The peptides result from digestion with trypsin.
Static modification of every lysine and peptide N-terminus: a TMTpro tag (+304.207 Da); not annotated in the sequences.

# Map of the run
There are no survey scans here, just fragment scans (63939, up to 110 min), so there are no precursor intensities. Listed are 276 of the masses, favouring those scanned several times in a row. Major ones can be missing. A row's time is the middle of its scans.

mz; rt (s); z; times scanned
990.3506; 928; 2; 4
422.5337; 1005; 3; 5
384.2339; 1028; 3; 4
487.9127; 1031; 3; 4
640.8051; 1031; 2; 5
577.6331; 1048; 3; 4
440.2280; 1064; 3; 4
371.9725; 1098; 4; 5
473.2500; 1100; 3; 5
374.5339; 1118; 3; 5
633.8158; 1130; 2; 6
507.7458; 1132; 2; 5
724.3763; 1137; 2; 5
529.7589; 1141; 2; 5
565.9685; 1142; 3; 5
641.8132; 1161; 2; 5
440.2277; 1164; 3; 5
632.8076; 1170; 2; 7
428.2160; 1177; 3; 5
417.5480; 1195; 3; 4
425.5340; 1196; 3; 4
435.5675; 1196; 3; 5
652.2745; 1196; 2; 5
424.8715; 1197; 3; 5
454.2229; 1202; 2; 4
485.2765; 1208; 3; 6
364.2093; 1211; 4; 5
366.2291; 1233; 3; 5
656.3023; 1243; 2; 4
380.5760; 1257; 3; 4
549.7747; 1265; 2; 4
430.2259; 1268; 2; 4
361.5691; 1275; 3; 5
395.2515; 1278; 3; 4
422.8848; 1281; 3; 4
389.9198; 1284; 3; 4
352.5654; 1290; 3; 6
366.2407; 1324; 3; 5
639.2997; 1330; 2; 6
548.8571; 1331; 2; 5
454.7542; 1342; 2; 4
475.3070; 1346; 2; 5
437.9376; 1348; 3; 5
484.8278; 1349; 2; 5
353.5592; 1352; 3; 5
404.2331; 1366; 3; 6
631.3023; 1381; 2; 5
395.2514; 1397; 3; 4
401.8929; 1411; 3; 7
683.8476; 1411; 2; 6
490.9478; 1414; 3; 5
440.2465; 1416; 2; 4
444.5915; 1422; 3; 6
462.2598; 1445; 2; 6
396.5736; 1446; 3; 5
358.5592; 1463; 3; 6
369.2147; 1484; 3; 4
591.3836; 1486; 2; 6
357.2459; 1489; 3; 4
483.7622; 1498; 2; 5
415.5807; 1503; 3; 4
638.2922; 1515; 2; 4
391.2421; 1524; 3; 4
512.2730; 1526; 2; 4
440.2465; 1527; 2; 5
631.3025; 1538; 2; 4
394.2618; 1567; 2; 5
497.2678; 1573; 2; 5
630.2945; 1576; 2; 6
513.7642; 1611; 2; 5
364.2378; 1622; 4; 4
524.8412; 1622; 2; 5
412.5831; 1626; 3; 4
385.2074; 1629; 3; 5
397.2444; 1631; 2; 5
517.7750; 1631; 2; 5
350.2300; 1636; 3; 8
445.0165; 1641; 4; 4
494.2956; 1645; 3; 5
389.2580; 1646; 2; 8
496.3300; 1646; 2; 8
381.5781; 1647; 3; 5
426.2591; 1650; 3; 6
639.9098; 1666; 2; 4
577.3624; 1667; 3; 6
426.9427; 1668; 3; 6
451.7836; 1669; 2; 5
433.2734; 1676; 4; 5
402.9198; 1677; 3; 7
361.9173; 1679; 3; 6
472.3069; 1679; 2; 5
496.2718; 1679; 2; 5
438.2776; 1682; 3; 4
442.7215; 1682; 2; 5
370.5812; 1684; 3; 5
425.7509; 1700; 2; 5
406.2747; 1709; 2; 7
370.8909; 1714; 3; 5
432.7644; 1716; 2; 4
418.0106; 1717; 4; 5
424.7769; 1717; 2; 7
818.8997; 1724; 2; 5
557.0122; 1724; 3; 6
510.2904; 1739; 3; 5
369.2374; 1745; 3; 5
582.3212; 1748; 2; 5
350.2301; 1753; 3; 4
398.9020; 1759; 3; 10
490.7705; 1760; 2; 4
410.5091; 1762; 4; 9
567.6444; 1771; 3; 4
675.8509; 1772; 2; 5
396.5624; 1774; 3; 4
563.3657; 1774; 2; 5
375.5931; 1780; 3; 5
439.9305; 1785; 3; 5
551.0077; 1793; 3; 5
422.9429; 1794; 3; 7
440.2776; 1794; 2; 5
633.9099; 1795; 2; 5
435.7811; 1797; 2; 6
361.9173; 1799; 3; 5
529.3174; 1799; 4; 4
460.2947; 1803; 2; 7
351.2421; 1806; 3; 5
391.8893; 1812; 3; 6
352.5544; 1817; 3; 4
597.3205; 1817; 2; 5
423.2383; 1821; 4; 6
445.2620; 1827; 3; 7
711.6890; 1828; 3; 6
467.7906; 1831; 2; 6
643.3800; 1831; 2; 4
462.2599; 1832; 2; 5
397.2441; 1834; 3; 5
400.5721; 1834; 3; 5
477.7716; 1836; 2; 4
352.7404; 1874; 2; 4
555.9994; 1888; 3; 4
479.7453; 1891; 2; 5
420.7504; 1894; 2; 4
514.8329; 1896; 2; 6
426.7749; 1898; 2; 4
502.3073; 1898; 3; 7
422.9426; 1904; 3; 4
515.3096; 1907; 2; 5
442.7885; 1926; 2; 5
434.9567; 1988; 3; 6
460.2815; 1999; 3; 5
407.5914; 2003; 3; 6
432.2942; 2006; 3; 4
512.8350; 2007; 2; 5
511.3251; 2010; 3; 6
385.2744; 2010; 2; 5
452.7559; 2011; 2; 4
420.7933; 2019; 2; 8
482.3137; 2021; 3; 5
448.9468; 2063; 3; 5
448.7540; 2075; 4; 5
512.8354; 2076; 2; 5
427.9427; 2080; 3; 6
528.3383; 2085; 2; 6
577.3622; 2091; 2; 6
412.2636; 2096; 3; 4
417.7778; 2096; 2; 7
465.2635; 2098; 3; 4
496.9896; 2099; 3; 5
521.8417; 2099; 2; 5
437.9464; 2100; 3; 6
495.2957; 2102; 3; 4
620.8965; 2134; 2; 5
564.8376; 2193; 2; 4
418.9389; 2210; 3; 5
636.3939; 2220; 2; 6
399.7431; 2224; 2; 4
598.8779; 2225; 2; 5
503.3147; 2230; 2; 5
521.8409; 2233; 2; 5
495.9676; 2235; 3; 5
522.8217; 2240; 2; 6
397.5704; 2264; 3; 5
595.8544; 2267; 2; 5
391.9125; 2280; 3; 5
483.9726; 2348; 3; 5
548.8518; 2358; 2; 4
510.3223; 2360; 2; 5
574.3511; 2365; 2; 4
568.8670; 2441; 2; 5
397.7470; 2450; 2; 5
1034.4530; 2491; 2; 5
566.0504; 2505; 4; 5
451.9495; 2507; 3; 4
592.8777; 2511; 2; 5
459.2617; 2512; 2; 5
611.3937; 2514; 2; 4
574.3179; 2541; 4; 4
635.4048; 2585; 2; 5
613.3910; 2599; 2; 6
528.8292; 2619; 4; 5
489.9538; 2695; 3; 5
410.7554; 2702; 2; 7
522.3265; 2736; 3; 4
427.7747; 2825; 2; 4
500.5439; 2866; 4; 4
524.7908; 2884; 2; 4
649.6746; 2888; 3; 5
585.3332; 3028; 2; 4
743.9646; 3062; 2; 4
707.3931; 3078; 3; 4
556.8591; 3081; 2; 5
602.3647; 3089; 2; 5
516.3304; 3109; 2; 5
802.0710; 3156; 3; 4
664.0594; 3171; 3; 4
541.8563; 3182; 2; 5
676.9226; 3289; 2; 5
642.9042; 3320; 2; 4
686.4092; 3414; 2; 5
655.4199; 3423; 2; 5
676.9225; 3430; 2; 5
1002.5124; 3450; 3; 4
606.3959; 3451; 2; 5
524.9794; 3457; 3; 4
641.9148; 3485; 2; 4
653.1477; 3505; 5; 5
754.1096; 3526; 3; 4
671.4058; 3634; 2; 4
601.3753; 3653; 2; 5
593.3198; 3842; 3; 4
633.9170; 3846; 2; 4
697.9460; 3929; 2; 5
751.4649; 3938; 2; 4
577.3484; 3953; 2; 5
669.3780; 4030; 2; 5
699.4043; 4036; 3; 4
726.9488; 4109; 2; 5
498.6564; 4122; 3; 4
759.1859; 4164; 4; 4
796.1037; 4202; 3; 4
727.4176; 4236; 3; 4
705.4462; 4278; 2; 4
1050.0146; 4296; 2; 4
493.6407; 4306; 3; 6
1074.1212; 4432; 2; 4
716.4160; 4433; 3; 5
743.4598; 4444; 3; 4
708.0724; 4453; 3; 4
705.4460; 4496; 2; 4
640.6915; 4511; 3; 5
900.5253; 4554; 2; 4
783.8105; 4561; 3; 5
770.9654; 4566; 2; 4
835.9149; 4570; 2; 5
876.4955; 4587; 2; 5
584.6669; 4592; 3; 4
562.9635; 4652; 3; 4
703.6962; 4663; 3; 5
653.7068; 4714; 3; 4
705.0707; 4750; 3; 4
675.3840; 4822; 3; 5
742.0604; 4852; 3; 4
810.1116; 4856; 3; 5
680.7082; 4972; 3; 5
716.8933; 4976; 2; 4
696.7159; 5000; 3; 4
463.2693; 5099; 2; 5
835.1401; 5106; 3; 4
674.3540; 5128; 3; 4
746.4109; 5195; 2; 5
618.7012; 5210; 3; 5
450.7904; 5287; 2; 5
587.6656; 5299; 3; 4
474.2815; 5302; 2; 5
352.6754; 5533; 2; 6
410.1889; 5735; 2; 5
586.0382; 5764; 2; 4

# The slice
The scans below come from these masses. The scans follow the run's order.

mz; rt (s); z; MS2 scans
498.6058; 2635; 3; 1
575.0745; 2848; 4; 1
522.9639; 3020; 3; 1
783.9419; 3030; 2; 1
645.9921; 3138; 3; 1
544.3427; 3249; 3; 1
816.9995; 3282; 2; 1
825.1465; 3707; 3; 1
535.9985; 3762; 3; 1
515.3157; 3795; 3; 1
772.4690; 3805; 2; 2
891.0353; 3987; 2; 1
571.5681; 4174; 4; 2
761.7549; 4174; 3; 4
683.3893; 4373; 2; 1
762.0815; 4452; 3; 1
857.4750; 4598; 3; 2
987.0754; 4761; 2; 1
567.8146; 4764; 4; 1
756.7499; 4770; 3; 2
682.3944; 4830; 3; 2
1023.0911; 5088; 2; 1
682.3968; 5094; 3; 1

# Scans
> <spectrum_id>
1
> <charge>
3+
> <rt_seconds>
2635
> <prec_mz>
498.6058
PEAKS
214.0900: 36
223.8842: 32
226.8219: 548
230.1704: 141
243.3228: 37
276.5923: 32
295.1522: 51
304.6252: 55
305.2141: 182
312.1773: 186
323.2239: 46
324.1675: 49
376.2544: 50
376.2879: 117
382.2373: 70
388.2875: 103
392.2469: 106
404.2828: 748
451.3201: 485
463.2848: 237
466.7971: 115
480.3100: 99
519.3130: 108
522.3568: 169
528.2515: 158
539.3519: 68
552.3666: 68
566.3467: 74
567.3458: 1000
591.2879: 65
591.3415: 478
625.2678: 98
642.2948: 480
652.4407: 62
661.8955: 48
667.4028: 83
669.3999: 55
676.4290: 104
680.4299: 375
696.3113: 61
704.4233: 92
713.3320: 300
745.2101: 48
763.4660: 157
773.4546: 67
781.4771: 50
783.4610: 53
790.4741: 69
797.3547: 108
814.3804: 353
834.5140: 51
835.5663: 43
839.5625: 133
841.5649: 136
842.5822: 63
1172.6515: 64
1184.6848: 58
Fragment matches: 312.1773: y2 +HR, 528.2515: y4 +SE, 642.2948: y5 +N, 713.3320: y6 +A, 814.3804: y7 +T, 404.2828: b1 +V, 567.3458: b2 +Y, 680.4299: b3 +L, 781.4771: b4 +T, 295.1522: y2-NH3, 625.2678: y5-NH3, 696.3113: y6-NH3, 797.3547: y7-NH3, 763.4660: b4-H2O, 376.2879: a1, 539.3519: a2, 652.4407: a3, 305.2141: tag ion
Rank 1: VYLTANSEHR, 99%

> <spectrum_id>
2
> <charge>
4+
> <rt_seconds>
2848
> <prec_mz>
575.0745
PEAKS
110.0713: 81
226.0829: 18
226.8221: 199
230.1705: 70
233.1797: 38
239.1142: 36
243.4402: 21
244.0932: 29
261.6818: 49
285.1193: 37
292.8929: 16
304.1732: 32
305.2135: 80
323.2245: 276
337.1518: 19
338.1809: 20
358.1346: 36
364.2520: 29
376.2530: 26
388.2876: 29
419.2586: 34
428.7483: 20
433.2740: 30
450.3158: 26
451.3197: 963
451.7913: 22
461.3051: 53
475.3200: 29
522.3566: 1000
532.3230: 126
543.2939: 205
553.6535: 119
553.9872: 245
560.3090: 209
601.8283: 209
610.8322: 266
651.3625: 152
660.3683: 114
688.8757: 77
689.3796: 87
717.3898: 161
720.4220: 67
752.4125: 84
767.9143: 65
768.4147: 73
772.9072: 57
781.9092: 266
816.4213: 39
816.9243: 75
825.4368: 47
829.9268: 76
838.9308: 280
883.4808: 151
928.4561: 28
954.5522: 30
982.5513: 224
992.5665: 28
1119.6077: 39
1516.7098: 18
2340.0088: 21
Fragment matches: 451.3197: y1 +K, 522.3566: y2 +A, 261.6818: y2^2, 720.4220: b4, 883.4808: b5 +Y, 982.5513: b6 +V, 1119.6077: b7 +H, 560.3090: b7^2, 610.8322: b8^2 +T, 660.3683: b9^2 +V, 688.8757: b10^2 +G, 717.3898: b11^2 +G, 781.9092: b12^2 +E, 838.9308: b13^2 +N, 601.8283: b8-H2O^2, 651.3625: b9-H2O^2, 772.9072: b12-H2O^2, 829.9268: b13-H2O^2, 954.5522: a6, 226.0829: int. EN-H2O, 239.1142: int. HT, 244.0932: int. EN, 338.1809: int. VHT, 358.1346: int. GGEN, 110.0713: immonium H, 305.2135: tag ion, 689.3796: b10^2 13C
Rank 1: TNSIYVHTVGGENVAK, 99%

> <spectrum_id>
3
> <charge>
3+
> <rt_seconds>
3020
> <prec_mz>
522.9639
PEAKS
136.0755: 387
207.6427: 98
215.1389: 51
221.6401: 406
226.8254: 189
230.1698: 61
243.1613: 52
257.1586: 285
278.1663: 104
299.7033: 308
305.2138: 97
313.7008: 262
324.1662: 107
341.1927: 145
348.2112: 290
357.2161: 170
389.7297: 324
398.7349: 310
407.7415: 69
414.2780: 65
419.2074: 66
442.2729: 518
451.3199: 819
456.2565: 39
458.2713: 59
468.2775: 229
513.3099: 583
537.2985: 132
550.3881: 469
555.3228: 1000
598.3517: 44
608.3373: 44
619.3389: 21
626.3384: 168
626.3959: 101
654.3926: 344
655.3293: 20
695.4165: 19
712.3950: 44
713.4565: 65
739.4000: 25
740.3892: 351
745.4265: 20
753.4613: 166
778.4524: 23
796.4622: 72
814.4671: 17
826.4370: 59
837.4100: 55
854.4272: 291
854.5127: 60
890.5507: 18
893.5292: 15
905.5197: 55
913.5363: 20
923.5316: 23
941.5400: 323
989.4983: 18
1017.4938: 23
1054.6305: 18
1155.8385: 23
Fragment matches: 451.3199: y1 +K, 550.3881: y2 +V, 713.4565: y3 +Y, 941.5400: y5 +NN, 468.2775: b1 +Y, 740.3892: b4 +SAN, 854.4272: b5 +N, 1017.4938: b6 +Y, 537.2985: b2-H2O, 608.3373: b3-H2O, 837.4100: b5-NH3, 598.3517: a3, 712.3950: a4, 826.4370: a5, 989.4983: a6, 136.0755: immonium Y, 305.2138: tag ion
Rank 1: YSANNYVK, 99%

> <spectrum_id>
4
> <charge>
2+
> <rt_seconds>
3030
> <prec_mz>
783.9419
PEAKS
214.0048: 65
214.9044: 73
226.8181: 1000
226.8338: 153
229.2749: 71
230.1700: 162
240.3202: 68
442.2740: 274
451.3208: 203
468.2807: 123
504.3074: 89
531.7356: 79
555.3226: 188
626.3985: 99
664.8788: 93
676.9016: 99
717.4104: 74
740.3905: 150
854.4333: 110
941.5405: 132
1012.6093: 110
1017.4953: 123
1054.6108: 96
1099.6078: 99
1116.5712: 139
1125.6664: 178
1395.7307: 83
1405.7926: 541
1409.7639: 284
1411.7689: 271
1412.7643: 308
Same neutral mass as scan 3, in a different charge state and at about the same time. The peaks in common include scan 3's b1, b4, b5, b6, y1 and y5.
Fragment matches: 451.3208: y1 +K, 941.5405: y5, 1099.6078: y7 +SA, 468.2807: b1 +Y, 740.3905: b4 +SAN, 854.4333: b5 +N, 1017.4953: b6 +Y, 1116.5712: b7 +V
Rank 1: YSANNYVK, 99%

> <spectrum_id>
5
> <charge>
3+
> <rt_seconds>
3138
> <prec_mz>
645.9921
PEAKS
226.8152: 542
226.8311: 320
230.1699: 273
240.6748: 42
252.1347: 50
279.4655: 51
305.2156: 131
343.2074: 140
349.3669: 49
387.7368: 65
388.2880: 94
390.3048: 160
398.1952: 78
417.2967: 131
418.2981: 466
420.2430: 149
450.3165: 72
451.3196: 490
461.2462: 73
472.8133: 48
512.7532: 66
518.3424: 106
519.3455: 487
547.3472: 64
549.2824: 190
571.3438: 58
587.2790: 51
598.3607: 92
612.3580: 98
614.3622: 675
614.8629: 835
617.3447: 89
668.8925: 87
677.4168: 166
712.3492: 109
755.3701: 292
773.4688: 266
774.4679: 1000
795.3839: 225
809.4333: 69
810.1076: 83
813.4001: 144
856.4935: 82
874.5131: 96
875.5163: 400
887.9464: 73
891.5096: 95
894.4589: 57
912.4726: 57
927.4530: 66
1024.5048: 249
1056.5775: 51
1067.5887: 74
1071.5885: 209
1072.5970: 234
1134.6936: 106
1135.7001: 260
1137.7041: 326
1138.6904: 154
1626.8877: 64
Fragment matches: 343.2074: y3 +APR, 587.2790: y5 +ED, 755.3701: y7 +PA, 927.4530: y9 +TA, 1024.5048: y10 +P, 512.7532: y10^2, 420.2430: b1 +N[Deamidated], 549.2824: b2 +E, 712.3492: b3 +Y, 813.4001: b4 +T, 912.4726: b5 +V, 795.3839: b4-H2O, 894.4589: b5-H2O, 305.2156: tag ion
Rank 1: N[Deamidated]EYTVPTAPAEDAPR, 99%

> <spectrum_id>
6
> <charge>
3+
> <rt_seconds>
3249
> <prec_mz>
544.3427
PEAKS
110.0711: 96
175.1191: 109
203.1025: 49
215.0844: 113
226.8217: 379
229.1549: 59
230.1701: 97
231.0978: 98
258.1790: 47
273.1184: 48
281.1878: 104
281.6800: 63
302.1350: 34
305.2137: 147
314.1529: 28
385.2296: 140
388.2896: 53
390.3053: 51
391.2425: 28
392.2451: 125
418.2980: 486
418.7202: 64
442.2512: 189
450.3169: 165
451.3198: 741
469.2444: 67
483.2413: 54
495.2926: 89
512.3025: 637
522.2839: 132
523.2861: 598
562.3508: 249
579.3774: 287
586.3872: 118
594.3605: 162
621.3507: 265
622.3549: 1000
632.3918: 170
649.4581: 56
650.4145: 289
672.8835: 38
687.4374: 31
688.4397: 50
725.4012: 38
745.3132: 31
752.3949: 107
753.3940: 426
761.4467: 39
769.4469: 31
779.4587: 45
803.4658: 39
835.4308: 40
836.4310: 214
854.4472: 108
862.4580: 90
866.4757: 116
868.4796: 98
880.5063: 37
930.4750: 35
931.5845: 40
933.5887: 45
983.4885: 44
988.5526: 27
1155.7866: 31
Fragment matches: 451.3198: y1 +K, 649.4581: y3 +VV, 418.2980: b1 +I, 632.3918: b3 +VD, 769.4469: b4 +H, 385.2296: b4^2, 442.2512: b5^2 +N, 866.4757: b5-NH3, 390.3053: a1, 110.0711: immonium H, 305.2137: tag ion
Rank 1: IVDHNVVVK, 95%

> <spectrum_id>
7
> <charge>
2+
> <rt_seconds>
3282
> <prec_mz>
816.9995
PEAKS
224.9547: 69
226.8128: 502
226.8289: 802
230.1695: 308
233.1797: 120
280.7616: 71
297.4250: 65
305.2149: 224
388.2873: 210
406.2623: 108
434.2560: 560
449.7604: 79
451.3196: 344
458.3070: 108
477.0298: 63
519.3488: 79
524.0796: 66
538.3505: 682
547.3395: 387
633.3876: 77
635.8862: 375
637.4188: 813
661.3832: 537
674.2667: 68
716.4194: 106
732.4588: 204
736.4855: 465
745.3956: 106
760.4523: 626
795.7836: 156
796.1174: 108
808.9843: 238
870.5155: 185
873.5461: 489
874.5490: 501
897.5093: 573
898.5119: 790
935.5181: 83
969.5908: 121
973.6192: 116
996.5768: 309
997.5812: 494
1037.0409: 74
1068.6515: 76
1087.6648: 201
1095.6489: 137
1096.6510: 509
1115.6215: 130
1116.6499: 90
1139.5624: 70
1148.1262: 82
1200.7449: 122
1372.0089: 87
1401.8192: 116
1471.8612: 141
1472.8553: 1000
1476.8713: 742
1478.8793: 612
Fragment matches: 451.3196: y1 +K, 538.3505: y2 +S, 637.4188: y3 +V, 736.4855: y4 +V, 873.5461: y5 +H, 434.2560: b1 +E, 547.3395: b2 +I, 661.3832: b3 +N, 760.4523: b4 +V, 897.5093: b5 +H, 996.5768: b6 +V, 1095.6489: b7 +V, 1068.6515: y7-H2O, 406.2623: a1, 519.3488: a2, 633.3876: a3, 732.4588: a4, 305.2149: tag ion, 874.5490: y5 13C
Rank 1: EINVHVVSK, 99%

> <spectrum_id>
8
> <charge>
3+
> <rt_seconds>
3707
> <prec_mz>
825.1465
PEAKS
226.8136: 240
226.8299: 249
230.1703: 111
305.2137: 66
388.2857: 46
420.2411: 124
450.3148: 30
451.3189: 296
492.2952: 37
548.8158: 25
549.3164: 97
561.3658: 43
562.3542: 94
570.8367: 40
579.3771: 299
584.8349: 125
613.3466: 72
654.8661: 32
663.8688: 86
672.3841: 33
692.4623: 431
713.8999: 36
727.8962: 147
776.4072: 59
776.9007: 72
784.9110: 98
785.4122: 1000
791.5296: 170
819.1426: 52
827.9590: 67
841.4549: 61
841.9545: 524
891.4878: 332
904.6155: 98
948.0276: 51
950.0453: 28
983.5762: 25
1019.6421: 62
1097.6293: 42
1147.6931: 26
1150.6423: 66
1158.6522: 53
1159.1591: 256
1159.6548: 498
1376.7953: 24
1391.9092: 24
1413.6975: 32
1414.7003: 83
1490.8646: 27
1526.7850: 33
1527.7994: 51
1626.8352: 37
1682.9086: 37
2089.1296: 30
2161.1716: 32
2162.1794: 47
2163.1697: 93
Fragment matches: 451.3189: y1 +K, 579.3771: y2 +Q, 692.4623: y3 +I, 791.5296: y4 +V, 904.6155: y5 +L, 1019.6421: y6 +D, 1147.6931: y7 +Q, 1376.7953: y10 +AGT, 420.2411: b1 +D, 983.5762: b3 +KM, 492.2952: b3^2, 1097.6293: b4 +N, 549.3164: b4^2, 584.8349: b5^2 +A, 613.3466: b6^2 +G, 663.8688: b7^2 +T, 727.8962: b8^2 +Q, 785.4122: b9^2 +D, 1682.9086: b10 +L, 841.9545: b10^2, 891.4878: b11^2 +V, 948.0276: b12^2 +I, 561.3658: y2-H2O, 562.3542: y2-NH3, 1150.6423: b5-H2O, 654.8661: b7-H2O^2, 776.4072: b9-H2O^2, 776.9007: b9-NH3^2, 819.1426: precursor-H2O^3, 305.2137: tag ion
Rank 1: DKMNAGTQDLVIQK, 99%

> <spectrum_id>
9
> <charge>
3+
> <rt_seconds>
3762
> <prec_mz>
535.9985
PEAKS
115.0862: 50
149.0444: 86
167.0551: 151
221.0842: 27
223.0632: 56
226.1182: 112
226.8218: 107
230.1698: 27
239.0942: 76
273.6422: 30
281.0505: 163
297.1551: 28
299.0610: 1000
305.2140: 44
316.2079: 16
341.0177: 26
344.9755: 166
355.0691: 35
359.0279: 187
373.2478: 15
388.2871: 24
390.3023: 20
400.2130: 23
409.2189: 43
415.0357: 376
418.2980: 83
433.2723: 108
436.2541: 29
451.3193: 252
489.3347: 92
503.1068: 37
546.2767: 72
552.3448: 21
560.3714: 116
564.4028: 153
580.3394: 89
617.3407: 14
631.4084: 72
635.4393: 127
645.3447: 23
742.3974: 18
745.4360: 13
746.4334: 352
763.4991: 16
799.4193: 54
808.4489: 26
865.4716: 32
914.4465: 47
Fragment matches: 451.3193: y1 +K, 564.4028: y2 +L, 635.4393: y3 +A, 763.4991: y4 +Q, 418.2980: b1 +L, 489.3347: b2 +A, 560.3714: b3 +A, 631.4084: b4 +A, 746.4334: b5 +D, 390.3023: a1, 297.1551: int. PQA, 305.2140: tag ion
Rank 1: LAAADPQALK, 99%

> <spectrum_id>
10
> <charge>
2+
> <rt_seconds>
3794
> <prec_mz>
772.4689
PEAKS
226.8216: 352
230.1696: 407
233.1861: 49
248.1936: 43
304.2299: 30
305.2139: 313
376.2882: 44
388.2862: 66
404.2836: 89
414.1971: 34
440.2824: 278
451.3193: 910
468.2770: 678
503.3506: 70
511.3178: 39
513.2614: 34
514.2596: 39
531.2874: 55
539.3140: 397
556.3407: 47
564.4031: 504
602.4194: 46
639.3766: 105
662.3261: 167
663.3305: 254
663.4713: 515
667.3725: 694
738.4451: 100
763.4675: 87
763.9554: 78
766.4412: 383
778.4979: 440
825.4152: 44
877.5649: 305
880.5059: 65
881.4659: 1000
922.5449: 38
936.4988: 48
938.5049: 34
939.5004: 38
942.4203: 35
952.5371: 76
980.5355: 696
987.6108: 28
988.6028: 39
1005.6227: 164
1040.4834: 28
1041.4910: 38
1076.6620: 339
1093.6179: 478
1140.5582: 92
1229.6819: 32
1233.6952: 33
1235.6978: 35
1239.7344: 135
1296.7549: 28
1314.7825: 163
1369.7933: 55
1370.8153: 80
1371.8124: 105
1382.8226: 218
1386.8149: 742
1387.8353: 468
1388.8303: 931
Fragment matches: 451.3193: y1 +K, 564.4031: y2 +I, 663.4713: y3 +V, 778.4979: y4 +D, 877.5649: y5 +V, 1005.6227: y6 +Q, 1076.6620: y7 +A, 468.2770: b1 +Y, 539.3140: b2 +A, 667.3725: b3 +Q, 766.4412: b4 +V, 881.4659: b5 +D, 980.5355: b6 +V, 1093.6179: b7 +I, 987.6108: y6-H2O, 988.6028: y6-NH3, 440.2824: a1, 511.3178: a2, 639.3766: a3, 738.4451: a4, 952.5371: a6, 763.4675: precursor-H2O^2, 763.9554: precursor-NH3^2, 414.1971: int. AQVD, 305.2139: tag ion
Rank 1: YAQVDVIK, 99%

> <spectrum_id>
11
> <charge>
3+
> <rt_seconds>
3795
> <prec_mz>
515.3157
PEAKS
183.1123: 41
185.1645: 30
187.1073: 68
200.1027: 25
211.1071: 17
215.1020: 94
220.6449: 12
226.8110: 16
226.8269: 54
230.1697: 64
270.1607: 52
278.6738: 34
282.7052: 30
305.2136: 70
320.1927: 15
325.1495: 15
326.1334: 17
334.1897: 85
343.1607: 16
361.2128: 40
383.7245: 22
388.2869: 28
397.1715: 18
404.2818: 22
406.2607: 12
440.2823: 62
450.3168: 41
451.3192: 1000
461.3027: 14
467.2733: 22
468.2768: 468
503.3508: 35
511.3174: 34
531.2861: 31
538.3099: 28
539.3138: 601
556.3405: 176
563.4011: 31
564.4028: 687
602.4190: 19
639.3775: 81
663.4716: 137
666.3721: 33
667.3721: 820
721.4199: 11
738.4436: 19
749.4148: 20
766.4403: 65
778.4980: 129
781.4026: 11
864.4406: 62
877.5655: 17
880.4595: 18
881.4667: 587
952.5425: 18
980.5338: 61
Same neutral mass as scan 10, in a different charge state and at about the same time. Shared peaks include scan 10's b4, b5, b6, y1, y2, y3, y4 and y5.
Fragment matches: 451.3192: y1 +K, 564.4028: y2 +I, 282.7052: y2^2, 663.4716: y3 +V, 778.4980: y4 +D, 877.5655: y5 +V, 468.2768: b1 +Y, 539.3138: b2 +A, 667.3721: b3 +Q, 766.4403: b4 +V, 881.4667: b5 +D, 980.5338: b6 +V, 749.4148: b4-NH3, 864.4406: b5-NH3, 440.2823: a1, 511.3174: a2, 639.3775: a3, 738.4436: a4, 952.5425: a6, 187.1073: int. VD-CO, 200.1027: int. AQ, 215.1020: int. VD, 343.1607: int. QVD, 305.2136: tag ion
Rank 1: YAQVDVIK, 99%

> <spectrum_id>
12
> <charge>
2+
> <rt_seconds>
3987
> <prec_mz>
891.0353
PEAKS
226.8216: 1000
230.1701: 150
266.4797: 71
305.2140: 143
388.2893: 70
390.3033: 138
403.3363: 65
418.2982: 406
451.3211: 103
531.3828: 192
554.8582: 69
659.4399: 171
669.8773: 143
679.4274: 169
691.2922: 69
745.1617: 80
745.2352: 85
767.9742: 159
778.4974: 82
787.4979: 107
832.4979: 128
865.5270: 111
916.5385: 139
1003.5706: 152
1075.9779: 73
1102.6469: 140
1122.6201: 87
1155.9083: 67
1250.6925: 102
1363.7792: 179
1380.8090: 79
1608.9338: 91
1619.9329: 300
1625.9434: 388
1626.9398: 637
Fragment matches: 679.4274: y3 +KEV, 778.4974: y4 +V, 865.5270: y5 +S, 1122.6201: y7 +QE, 1250.6925: y8 +Q, 1363.7792: y9 +L, 418.2982: b1 +I, 531.3828: b2 +L, 659.4399: b3 +Q, 787.4979: b4 +Q, 916.5385: b5 +E, 1003.5706: b6 +S, 1102.6469: b7 +V, 767.9742: b8^2 +K, 832.4979: b9^2 +E, 390.3033: a1, 305.2140: tag ion
Rank 1: ILQQESVKEV, 99%

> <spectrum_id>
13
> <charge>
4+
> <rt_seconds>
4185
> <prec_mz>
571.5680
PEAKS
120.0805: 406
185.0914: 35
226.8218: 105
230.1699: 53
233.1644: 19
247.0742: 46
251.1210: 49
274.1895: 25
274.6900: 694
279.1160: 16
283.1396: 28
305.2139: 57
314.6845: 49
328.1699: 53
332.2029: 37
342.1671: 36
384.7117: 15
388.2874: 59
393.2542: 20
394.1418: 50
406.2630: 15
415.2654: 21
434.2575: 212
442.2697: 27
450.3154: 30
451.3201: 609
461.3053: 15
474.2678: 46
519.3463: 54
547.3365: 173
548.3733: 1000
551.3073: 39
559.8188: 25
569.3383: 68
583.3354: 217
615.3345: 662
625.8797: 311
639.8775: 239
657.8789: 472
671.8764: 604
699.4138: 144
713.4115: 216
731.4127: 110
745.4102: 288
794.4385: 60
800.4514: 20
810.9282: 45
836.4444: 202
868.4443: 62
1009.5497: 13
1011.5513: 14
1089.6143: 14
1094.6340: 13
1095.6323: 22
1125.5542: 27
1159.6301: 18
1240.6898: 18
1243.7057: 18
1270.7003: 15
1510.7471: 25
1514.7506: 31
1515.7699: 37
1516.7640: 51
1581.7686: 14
Fragment matches: 451.3201: y1 +K, 548.3733: y2 +P, 274.6900: y2^2, 332.2029: y3^2 +D, 794.4385: y4 +M, 434.2575: b1 +E, 547.3365: b2 +I, 474.2678: b5^2 +PM[Oxidation]R, 551.3073: b7^2 +PG, 615.3345: b8^2 +Q, 671.8764: b9^2 +L, 745.4102: b10^2 +F, 810.9282: b11^2 +M, 868.4443: b12^2 +D, 406.2630: a1, 519.3463: a2, 247.0742: int. MD, 251.1210: int. FM-CO, 279.1160: int. FM, 283.1396: int. PGQ, 394.1418: int. FMD, 120.0805: immonium F, 305.2139: tag ion
Rank 1: EIPM[Oxidation]RPGQLFMDPK, 99%

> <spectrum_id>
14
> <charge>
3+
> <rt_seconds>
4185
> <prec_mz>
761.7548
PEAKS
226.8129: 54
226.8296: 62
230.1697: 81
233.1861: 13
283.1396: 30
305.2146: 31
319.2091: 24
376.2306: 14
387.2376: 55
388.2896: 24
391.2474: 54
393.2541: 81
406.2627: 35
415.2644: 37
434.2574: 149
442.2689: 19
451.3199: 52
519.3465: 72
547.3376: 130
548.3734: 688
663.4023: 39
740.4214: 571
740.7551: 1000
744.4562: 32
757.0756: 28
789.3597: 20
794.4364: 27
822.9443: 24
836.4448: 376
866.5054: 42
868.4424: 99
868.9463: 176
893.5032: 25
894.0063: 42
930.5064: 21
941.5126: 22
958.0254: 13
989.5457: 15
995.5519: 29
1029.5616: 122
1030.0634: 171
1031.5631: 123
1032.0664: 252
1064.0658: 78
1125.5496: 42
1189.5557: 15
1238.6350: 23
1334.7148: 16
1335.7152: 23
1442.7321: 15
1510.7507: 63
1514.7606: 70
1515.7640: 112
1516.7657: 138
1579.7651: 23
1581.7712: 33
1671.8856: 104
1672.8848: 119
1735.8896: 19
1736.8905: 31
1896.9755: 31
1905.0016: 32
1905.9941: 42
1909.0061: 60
Same neutral mass as scan 13, in a different charge state and at about the same time. The peaks in common include scan 13's b1, b2, b12^2, y1, y2 and y4.
Fragment matches: 451.3199: y1 +K, 548.3734: y2 +P, 663.4023: y3 +D, 794.4364: y4 +M, 941.5126: y5 +F, 1736.8905: y12, 868.9463: y12^2, 434.2574: b1 +E, 547.3376: b2 +I, 1735.8896: b12, 868.4424: b12^2, 930.5064: b5-NH3, 1671.8856: b12-CH4SO, 406.2627: a1, 519.3465: a2, 740.4214: precursor-CH4SO^3, 283.1396: int. PGQ, 305.2146: tag ion, 740.7551: precursor-CH4SO^3 13C, 1672.8848: b12-CH4SO 13C
Rank 1: EIPM[Oxidation]RPGQLFMDPK, 98%

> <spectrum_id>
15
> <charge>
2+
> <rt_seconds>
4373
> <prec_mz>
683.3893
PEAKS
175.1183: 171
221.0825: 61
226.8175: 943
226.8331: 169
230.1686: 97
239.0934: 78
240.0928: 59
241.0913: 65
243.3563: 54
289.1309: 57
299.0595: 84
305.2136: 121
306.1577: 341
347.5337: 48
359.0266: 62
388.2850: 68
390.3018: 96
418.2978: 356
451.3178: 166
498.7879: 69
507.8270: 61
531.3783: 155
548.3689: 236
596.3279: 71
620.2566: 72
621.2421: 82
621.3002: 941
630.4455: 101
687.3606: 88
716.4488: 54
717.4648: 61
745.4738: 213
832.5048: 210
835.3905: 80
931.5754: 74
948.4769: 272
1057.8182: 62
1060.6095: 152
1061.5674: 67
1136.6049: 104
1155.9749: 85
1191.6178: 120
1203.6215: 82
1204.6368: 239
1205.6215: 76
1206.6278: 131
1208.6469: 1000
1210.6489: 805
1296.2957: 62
Fragment matches: 175.1183: y1 +R, 306.1577: y2 +M, 621.3002: y5 +SVE, 835.3905: y7 +VD, 948.4769: y8 +L, 418.2978: b1 +L, 531.3783: b2 +L, 630.4455: b3 +V, 745.4738: b4 +D, 832.5048: b5 +S, 931.5754: b6 +V, 1060.6095: b7 +E, 289.1309: y2-NH3, 390.3018: a1, 305.2136: tag ion
Rank 1: LLVDSVEMR, 99%

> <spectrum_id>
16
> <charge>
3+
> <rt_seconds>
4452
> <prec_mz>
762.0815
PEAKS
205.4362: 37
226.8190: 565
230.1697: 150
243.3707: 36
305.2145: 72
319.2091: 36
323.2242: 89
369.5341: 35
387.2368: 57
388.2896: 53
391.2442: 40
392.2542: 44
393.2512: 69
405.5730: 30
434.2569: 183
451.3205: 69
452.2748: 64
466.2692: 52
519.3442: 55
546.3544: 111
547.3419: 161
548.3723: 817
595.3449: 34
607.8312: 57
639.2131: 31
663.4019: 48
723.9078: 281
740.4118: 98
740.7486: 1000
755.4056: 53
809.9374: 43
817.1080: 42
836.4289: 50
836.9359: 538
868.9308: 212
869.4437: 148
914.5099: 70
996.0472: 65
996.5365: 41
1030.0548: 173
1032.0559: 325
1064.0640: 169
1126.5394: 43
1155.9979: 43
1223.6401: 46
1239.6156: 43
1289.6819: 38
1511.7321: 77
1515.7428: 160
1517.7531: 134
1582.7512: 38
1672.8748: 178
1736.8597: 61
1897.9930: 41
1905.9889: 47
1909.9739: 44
Against scan 13, the neutral mass is about 0.98 Da heavier. The peaks in common include that scan's b1, b2, y1 and y2. Moved by the same mass, divided by the ion's charge: that scan's b12^2 to 868.9308.
Fragment matches: 451.3205: y1 +K, 548.3723: y2 +P, 663.4019: y3 +D, 755.4056: y10^2, 869.4437: y12^2 +PM, 434.2569: b1 +E, 547.3419: b2 +I, 466.2692: b5^2 +PMR, 607.8312: b8^2 +PGQ[Deamidated], 1736.8597: b12, 868.9308: b12^2, 1239.6156: y8-NH3, 914.5099: b5-NH3, 1672.8748: b12-CH4SO, 519.3442: a2, 740.7486: precursor-CH4SO^3, 305.2145: tag ion
Rank 1: EIPMRPGQ[Deamidated]LFM[Oxidation]DPK, 90%

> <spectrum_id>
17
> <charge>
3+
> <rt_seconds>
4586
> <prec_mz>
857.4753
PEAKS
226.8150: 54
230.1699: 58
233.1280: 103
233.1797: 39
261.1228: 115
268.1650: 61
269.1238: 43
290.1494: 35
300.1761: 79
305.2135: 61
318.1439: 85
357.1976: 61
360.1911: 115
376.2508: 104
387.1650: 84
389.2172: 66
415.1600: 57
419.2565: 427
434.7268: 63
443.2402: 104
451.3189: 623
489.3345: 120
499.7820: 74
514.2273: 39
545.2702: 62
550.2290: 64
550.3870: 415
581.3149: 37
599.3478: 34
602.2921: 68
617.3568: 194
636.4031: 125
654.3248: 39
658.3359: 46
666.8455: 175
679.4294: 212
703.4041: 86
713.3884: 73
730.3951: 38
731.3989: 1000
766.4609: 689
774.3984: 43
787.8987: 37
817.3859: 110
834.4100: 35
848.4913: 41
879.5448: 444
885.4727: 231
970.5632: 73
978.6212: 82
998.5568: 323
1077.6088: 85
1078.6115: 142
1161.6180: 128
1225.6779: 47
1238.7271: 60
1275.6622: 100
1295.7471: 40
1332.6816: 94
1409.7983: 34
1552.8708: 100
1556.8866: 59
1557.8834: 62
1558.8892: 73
Fragment matches: 451.3189: y1 +K, 550.3870: y2 +V, 679.4294: y3 +E, 766.4609: y4 +S, 879.5448: y5 +I, 978.6212: y6 +V, 1238.7271: y8 +PY, 1295.7471: y9 +G, 1409.7983: y10 +N, 419.2565: b1 +N, 617.3568: b3 +PT, 731.3989: b4 +N, 885.4727: b6 +PG, 998.5568: b7 +L, 1161.6180: b8 +Y, 1275.6622: b9 +N, 1332.6816: b10 +G, 599.3478: b3-H2O, 713.3884: b4-H2O, 703.4041: a4, 970.5632: a7, 233.1280: int. PY-CO, 261.1228: int. PY, 268.1650: int. PGL, 269.1238: int. NPG, 318.1439: int. GPY, 360.1911: int. PYV, 545.2702: int. PGLYN, 602.2921: int. PGLYNG, 305.2135: tag ion
Rank 1: NPTNPGLYNGPYVISEVK, 98%

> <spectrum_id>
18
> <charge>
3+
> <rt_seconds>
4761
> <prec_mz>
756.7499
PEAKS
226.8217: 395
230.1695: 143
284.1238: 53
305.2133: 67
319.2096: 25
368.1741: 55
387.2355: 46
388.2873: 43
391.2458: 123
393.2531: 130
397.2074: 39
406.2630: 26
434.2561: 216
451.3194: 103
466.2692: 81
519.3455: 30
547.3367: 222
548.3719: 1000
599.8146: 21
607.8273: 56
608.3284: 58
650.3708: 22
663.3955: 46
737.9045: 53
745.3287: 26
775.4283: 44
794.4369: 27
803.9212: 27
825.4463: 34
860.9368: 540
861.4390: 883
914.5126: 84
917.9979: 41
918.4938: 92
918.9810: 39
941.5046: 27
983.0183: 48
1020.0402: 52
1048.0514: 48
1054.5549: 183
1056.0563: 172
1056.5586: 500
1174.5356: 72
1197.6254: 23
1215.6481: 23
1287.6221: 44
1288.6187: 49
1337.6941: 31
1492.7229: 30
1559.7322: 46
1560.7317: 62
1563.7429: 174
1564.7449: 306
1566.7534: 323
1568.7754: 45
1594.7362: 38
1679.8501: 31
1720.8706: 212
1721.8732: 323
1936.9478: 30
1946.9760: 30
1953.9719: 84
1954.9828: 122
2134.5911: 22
Against scan 16, the neutral mass is about 15.99 Da lighter. Recurring here: scan 16's b1, b2, b5^2, b8^2, y1, y2 and y3. Moved by the same mass, divided by the ion's charge: that scan's b12 to 1720.8706, b12^2 to 860.9368, y12^2 to 861.4390.
Fragment matches: 451.3194: y1 +K, 548.3719: y2 +P, 663.3955: y3 +D, 794.4369: y4 +M, 941.5046: y5 +F, 1337.6941: y9, 1721.8732: y12 +PMR, 861.4390: y12^2, 917.9979: y13^2 +I, 434.2561: b1 +E, 547.3367: b2 +I, 775.4283: b4 +PM, 466.2692: b5^2 +R, 607.8273: b8^2 +PGQ[Deamidated], 737.9045: b10^2 +LF, 1720.8706: b12 +MD, 860.9368: b12^2, 803.9212: y11-H2O^2, 914.5126: b5-NH3, 1197.6254: b8-NH3, 406.2630: a1, 519.3455: a2, 284.1238: int. PGQ[Deamidated], 397.2074: int. PGQ[Deamidated]L, 305.2133: tag ion, 608.3284: b8^2 13C
Rank 1: EIPMRPGQ[Deamidated]LFMDPK, 95%

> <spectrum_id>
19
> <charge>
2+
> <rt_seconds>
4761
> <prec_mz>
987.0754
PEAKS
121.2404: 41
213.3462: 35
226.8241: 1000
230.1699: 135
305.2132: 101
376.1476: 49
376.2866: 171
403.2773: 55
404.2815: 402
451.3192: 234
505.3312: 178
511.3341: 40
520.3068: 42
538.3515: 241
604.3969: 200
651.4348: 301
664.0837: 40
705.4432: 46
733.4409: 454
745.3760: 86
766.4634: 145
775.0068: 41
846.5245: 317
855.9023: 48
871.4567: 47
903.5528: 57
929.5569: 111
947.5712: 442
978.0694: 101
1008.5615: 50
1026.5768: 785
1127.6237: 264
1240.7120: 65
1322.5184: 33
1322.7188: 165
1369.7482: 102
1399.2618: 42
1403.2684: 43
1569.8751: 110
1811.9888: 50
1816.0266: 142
Fragment matches: 451.3192: y1 +K, 538.3515: y2 +S, 651.4348: y3 +L, 766.4634: y4 +D, 1026.5768: y6 +PY, 1127.6237: y7 +T, 1240.7120: y8 +L, 1369.7482: y9 +E, 1569.8751: y11 +TV, 404.2815: b1 +V, 505.3312: b2 +T, 604.3969: b3 +V, 733.4409: b4 +E, 846.5245: b5 +L, 947.5712: b6 +T, 1322.7188: b9 +PYD, 1008.5615: y6-H2O, 929.5569: b6-H2O, 376.2866: a1, 705.4432: a4, 978.0694: precursor-H2O^2, 376.1476: int. PYD, 305.2132: tag ion
Rank 1: VTVELTPYDLSK, 99%

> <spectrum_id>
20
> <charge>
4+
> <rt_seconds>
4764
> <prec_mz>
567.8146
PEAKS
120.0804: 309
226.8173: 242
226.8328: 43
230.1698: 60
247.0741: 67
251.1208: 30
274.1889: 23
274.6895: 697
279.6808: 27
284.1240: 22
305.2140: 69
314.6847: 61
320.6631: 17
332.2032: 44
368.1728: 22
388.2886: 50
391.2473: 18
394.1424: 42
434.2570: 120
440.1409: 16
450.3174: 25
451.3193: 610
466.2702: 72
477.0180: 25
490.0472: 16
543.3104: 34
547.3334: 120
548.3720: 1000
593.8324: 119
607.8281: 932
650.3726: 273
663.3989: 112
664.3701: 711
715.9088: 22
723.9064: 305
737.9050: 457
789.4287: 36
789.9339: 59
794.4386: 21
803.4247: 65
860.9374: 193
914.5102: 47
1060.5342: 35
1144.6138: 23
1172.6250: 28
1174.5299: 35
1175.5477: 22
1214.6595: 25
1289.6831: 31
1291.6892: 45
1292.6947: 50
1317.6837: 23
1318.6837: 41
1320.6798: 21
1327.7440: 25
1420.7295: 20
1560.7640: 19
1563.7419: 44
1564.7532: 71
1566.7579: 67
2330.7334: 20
Same neutral mass as scan 18, in a different charge state and at about the same time. Shared peaks include that scan's b5^2, b8^2, b10^2, b12^2, y1, y2, y3 and y4.
Fragment matches: 451.3193: y1 +K, 548.3720: y2 +P, 274.6895: y2^2, 663.3989: y3 +D, 332.2032: y3^2, 794.4386: y4 +M, 434.2570: b1 +E, 466.2702: b5^2, 543.3104: b7^2 +PG, 1214.6595: b8 +Q[Deamidated], 607.8281: b8^2, 1327.7440: b9 +L, 664.3701: b9^2, 737.9050: b10^2 +F, 803.4247: b11^2 +M, 860.9374: b12^2 +D, 1320.6798: y9-NH3, 914.5102: b5-NH3, 247.0741: int. MD, 284.1240: int. PGQ[Deamidated], 394.1424: int. FMD, 120.0804: immonium F, 305.2140: tag ion
Rank 1: EIPMRPGQ[Deamidated]LFMDPK, 98%

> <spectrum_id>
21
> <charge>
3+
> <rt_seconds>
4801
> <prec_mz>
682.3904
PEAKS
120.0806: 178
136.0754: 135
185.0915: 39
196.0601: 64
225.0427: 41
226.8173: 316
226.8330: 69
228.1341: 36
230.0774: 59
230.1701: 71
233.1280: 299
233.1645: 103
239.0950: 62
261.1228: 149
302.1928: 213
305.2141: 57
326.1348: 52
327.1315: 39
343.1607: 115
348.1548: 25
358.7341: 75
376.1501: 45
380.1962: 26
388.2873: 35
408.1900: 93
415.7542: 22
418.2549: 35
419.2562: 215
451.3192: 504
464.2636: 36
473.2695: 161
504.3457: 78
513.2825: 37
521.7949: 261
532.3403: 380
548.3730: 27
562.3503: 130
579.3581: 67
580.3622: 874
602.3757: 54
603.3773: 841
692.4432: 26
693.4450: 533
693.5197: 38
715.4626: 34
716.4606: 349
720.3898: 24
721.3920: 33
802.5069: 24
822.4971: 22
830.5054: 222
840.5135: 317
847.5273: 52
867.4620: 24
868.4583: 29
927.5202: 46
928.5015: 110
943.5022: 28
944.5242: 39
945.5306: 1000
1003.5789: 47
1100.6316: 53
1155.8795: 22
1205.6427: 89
Fragment matches: 451.3192: y1 +K, 580.3622: y2 +E, 693.4450: y3 +L, 419.2562: b1 +N, 603.3773: b3 +AL, 562.3503: y2-H2O, 473.2695: b2-NH3, 343.1607: int. NVE, 408.1900: int. PFY, 120.0806: immonium F, 136.0754: immonium Y, 305.2141: tag ion
Rank 1: NALPFYNVELEK, 75%

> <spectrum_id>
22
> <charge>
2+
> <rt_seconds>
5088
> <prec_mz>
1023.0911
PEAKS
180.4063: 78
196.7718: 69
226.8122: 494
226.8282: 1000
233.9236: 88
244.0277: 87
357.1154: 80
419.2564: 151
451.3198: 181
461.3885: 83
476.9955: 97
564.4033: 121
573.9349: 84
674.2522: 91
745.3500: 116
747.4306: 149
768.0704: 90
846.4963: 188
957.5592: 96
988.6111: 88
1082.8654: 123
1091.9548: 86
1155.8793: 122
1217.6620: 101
Fragment matches: 451.3198: y1 +K, 564.4033: y2 +L, 957.5592: y5 +ETY, 419.2564: b1 +N, 747.4306: b4 +LSQ, 846.4963: b5 +V, 1217.6620: b8 +IEE
Rank 1: NLSQVIEETYLK, 99%

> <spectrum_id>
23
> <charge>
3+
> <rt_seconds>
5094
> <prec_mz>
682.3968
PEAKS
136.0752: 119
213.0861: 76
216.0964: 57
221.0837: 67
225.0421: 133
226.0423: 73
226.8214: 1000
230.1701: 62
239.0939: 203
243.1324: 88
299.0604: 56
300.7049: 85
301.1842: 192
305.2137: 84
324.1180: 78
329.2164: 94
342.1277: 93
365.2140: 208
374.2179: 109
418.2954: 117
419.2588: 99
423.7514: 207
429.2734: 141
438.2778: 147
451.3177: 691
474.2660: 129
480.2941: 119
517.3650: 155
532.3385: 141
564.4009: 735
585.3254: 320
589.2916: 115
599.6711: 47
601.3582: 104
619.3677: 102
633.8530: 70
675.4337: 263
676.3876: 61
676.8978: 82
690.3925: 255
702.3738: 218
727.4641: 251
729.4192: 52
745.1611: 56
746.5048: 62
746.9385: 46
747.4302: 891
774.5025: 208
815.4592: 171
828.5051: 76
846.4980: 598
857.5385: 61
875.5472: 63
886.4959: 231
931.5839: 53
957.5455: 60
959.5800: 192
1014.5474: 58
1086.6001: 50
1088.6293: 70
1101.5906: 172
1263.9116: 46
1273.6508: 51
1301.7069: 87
The same neutral mass as scan 22, at another charge and at about the same time. Recurring here: scan 22's b1, b4, b5, y1, y2 and y5.
Fragment matches: 451.3177: y1 +K, 564.4009: y2 +L, 727.4641: y3 +Y, 828.5051: y4 +T, 957.5455: y5 +E, 1086.6001: y6 +E, 419.2588: b1 +N, 532.3385: b2 +L, 619.3677: b3 +S, 747.4302: b4 +Q, 846.4980: b5 +V, 959.5800: b6 +I, 1088.6293: b7 +E, 601.3582: b3-H2O, 729.4192: b4-H2O, 931.5839: a6, 676.3876: precursor-H2O^3, 216.0964: int. SQ, 243.1324: int. IE, 136.0752: immonium Y, 305.2137: tag ion
Rank 1: NLSQVIEETYLK, 99%
Likely interfering peptide: IVTGVTASQALLDEAVR [z=3] - 474.2660: y4, 517.3650: b2, 589.2916: y5, 675.4337: b4, 702.3738: y6, 774.5025: b5, 815.4592: y7, 875.5472: b6, 886.4959: y8, 1014.5474: y9, 1101.5906: y10

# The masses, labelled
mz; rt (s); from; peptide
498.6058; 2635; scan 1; VYLTANSEHR
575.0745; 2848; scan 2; TNSIYVHTVGGENVAK
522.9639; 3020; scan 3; YSANNYVK
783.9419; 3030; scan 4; YSANNYVK
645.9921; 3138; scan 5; N[Deamidated]EYTVPTAPAEDAPR
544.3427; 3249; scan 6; IVDHNVVVK
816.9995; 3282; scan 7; EINVHVVSK
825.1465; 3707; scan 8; DKMNAGTQDLVIQK
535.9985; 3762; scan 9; LAAADPQALK
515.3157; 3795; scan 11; YAQVDVIK
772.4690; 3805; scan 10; YAQVDVIK
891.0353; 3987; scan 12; ILQQESVKEV
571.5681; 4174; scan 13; EIPM[Oxidation]RPGQLFMDPK
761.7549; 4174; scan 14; EIPM[Oxidation]RPGQLFMDPK
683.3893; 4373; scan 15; LLVDSVEMR
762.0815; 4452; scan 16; EIPMRPGQ[Deamidated]LFM[Oxidation]DPK
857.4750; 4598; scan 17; NPTNPGLYNGPYVISEVK
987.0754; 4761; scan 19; VTVELTPYDLSK
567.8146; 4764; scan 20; EIPMRPGQ[Deamidated]LFMDPK
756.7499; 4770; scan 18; EIPMRPGQ[Deamidated]LFMDPK
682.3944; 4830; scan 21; NALPFYNVELEK (uncertain)
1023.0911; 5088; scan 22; NLSQVIEETYLK
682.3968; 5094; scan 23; NLSQVIEETYLK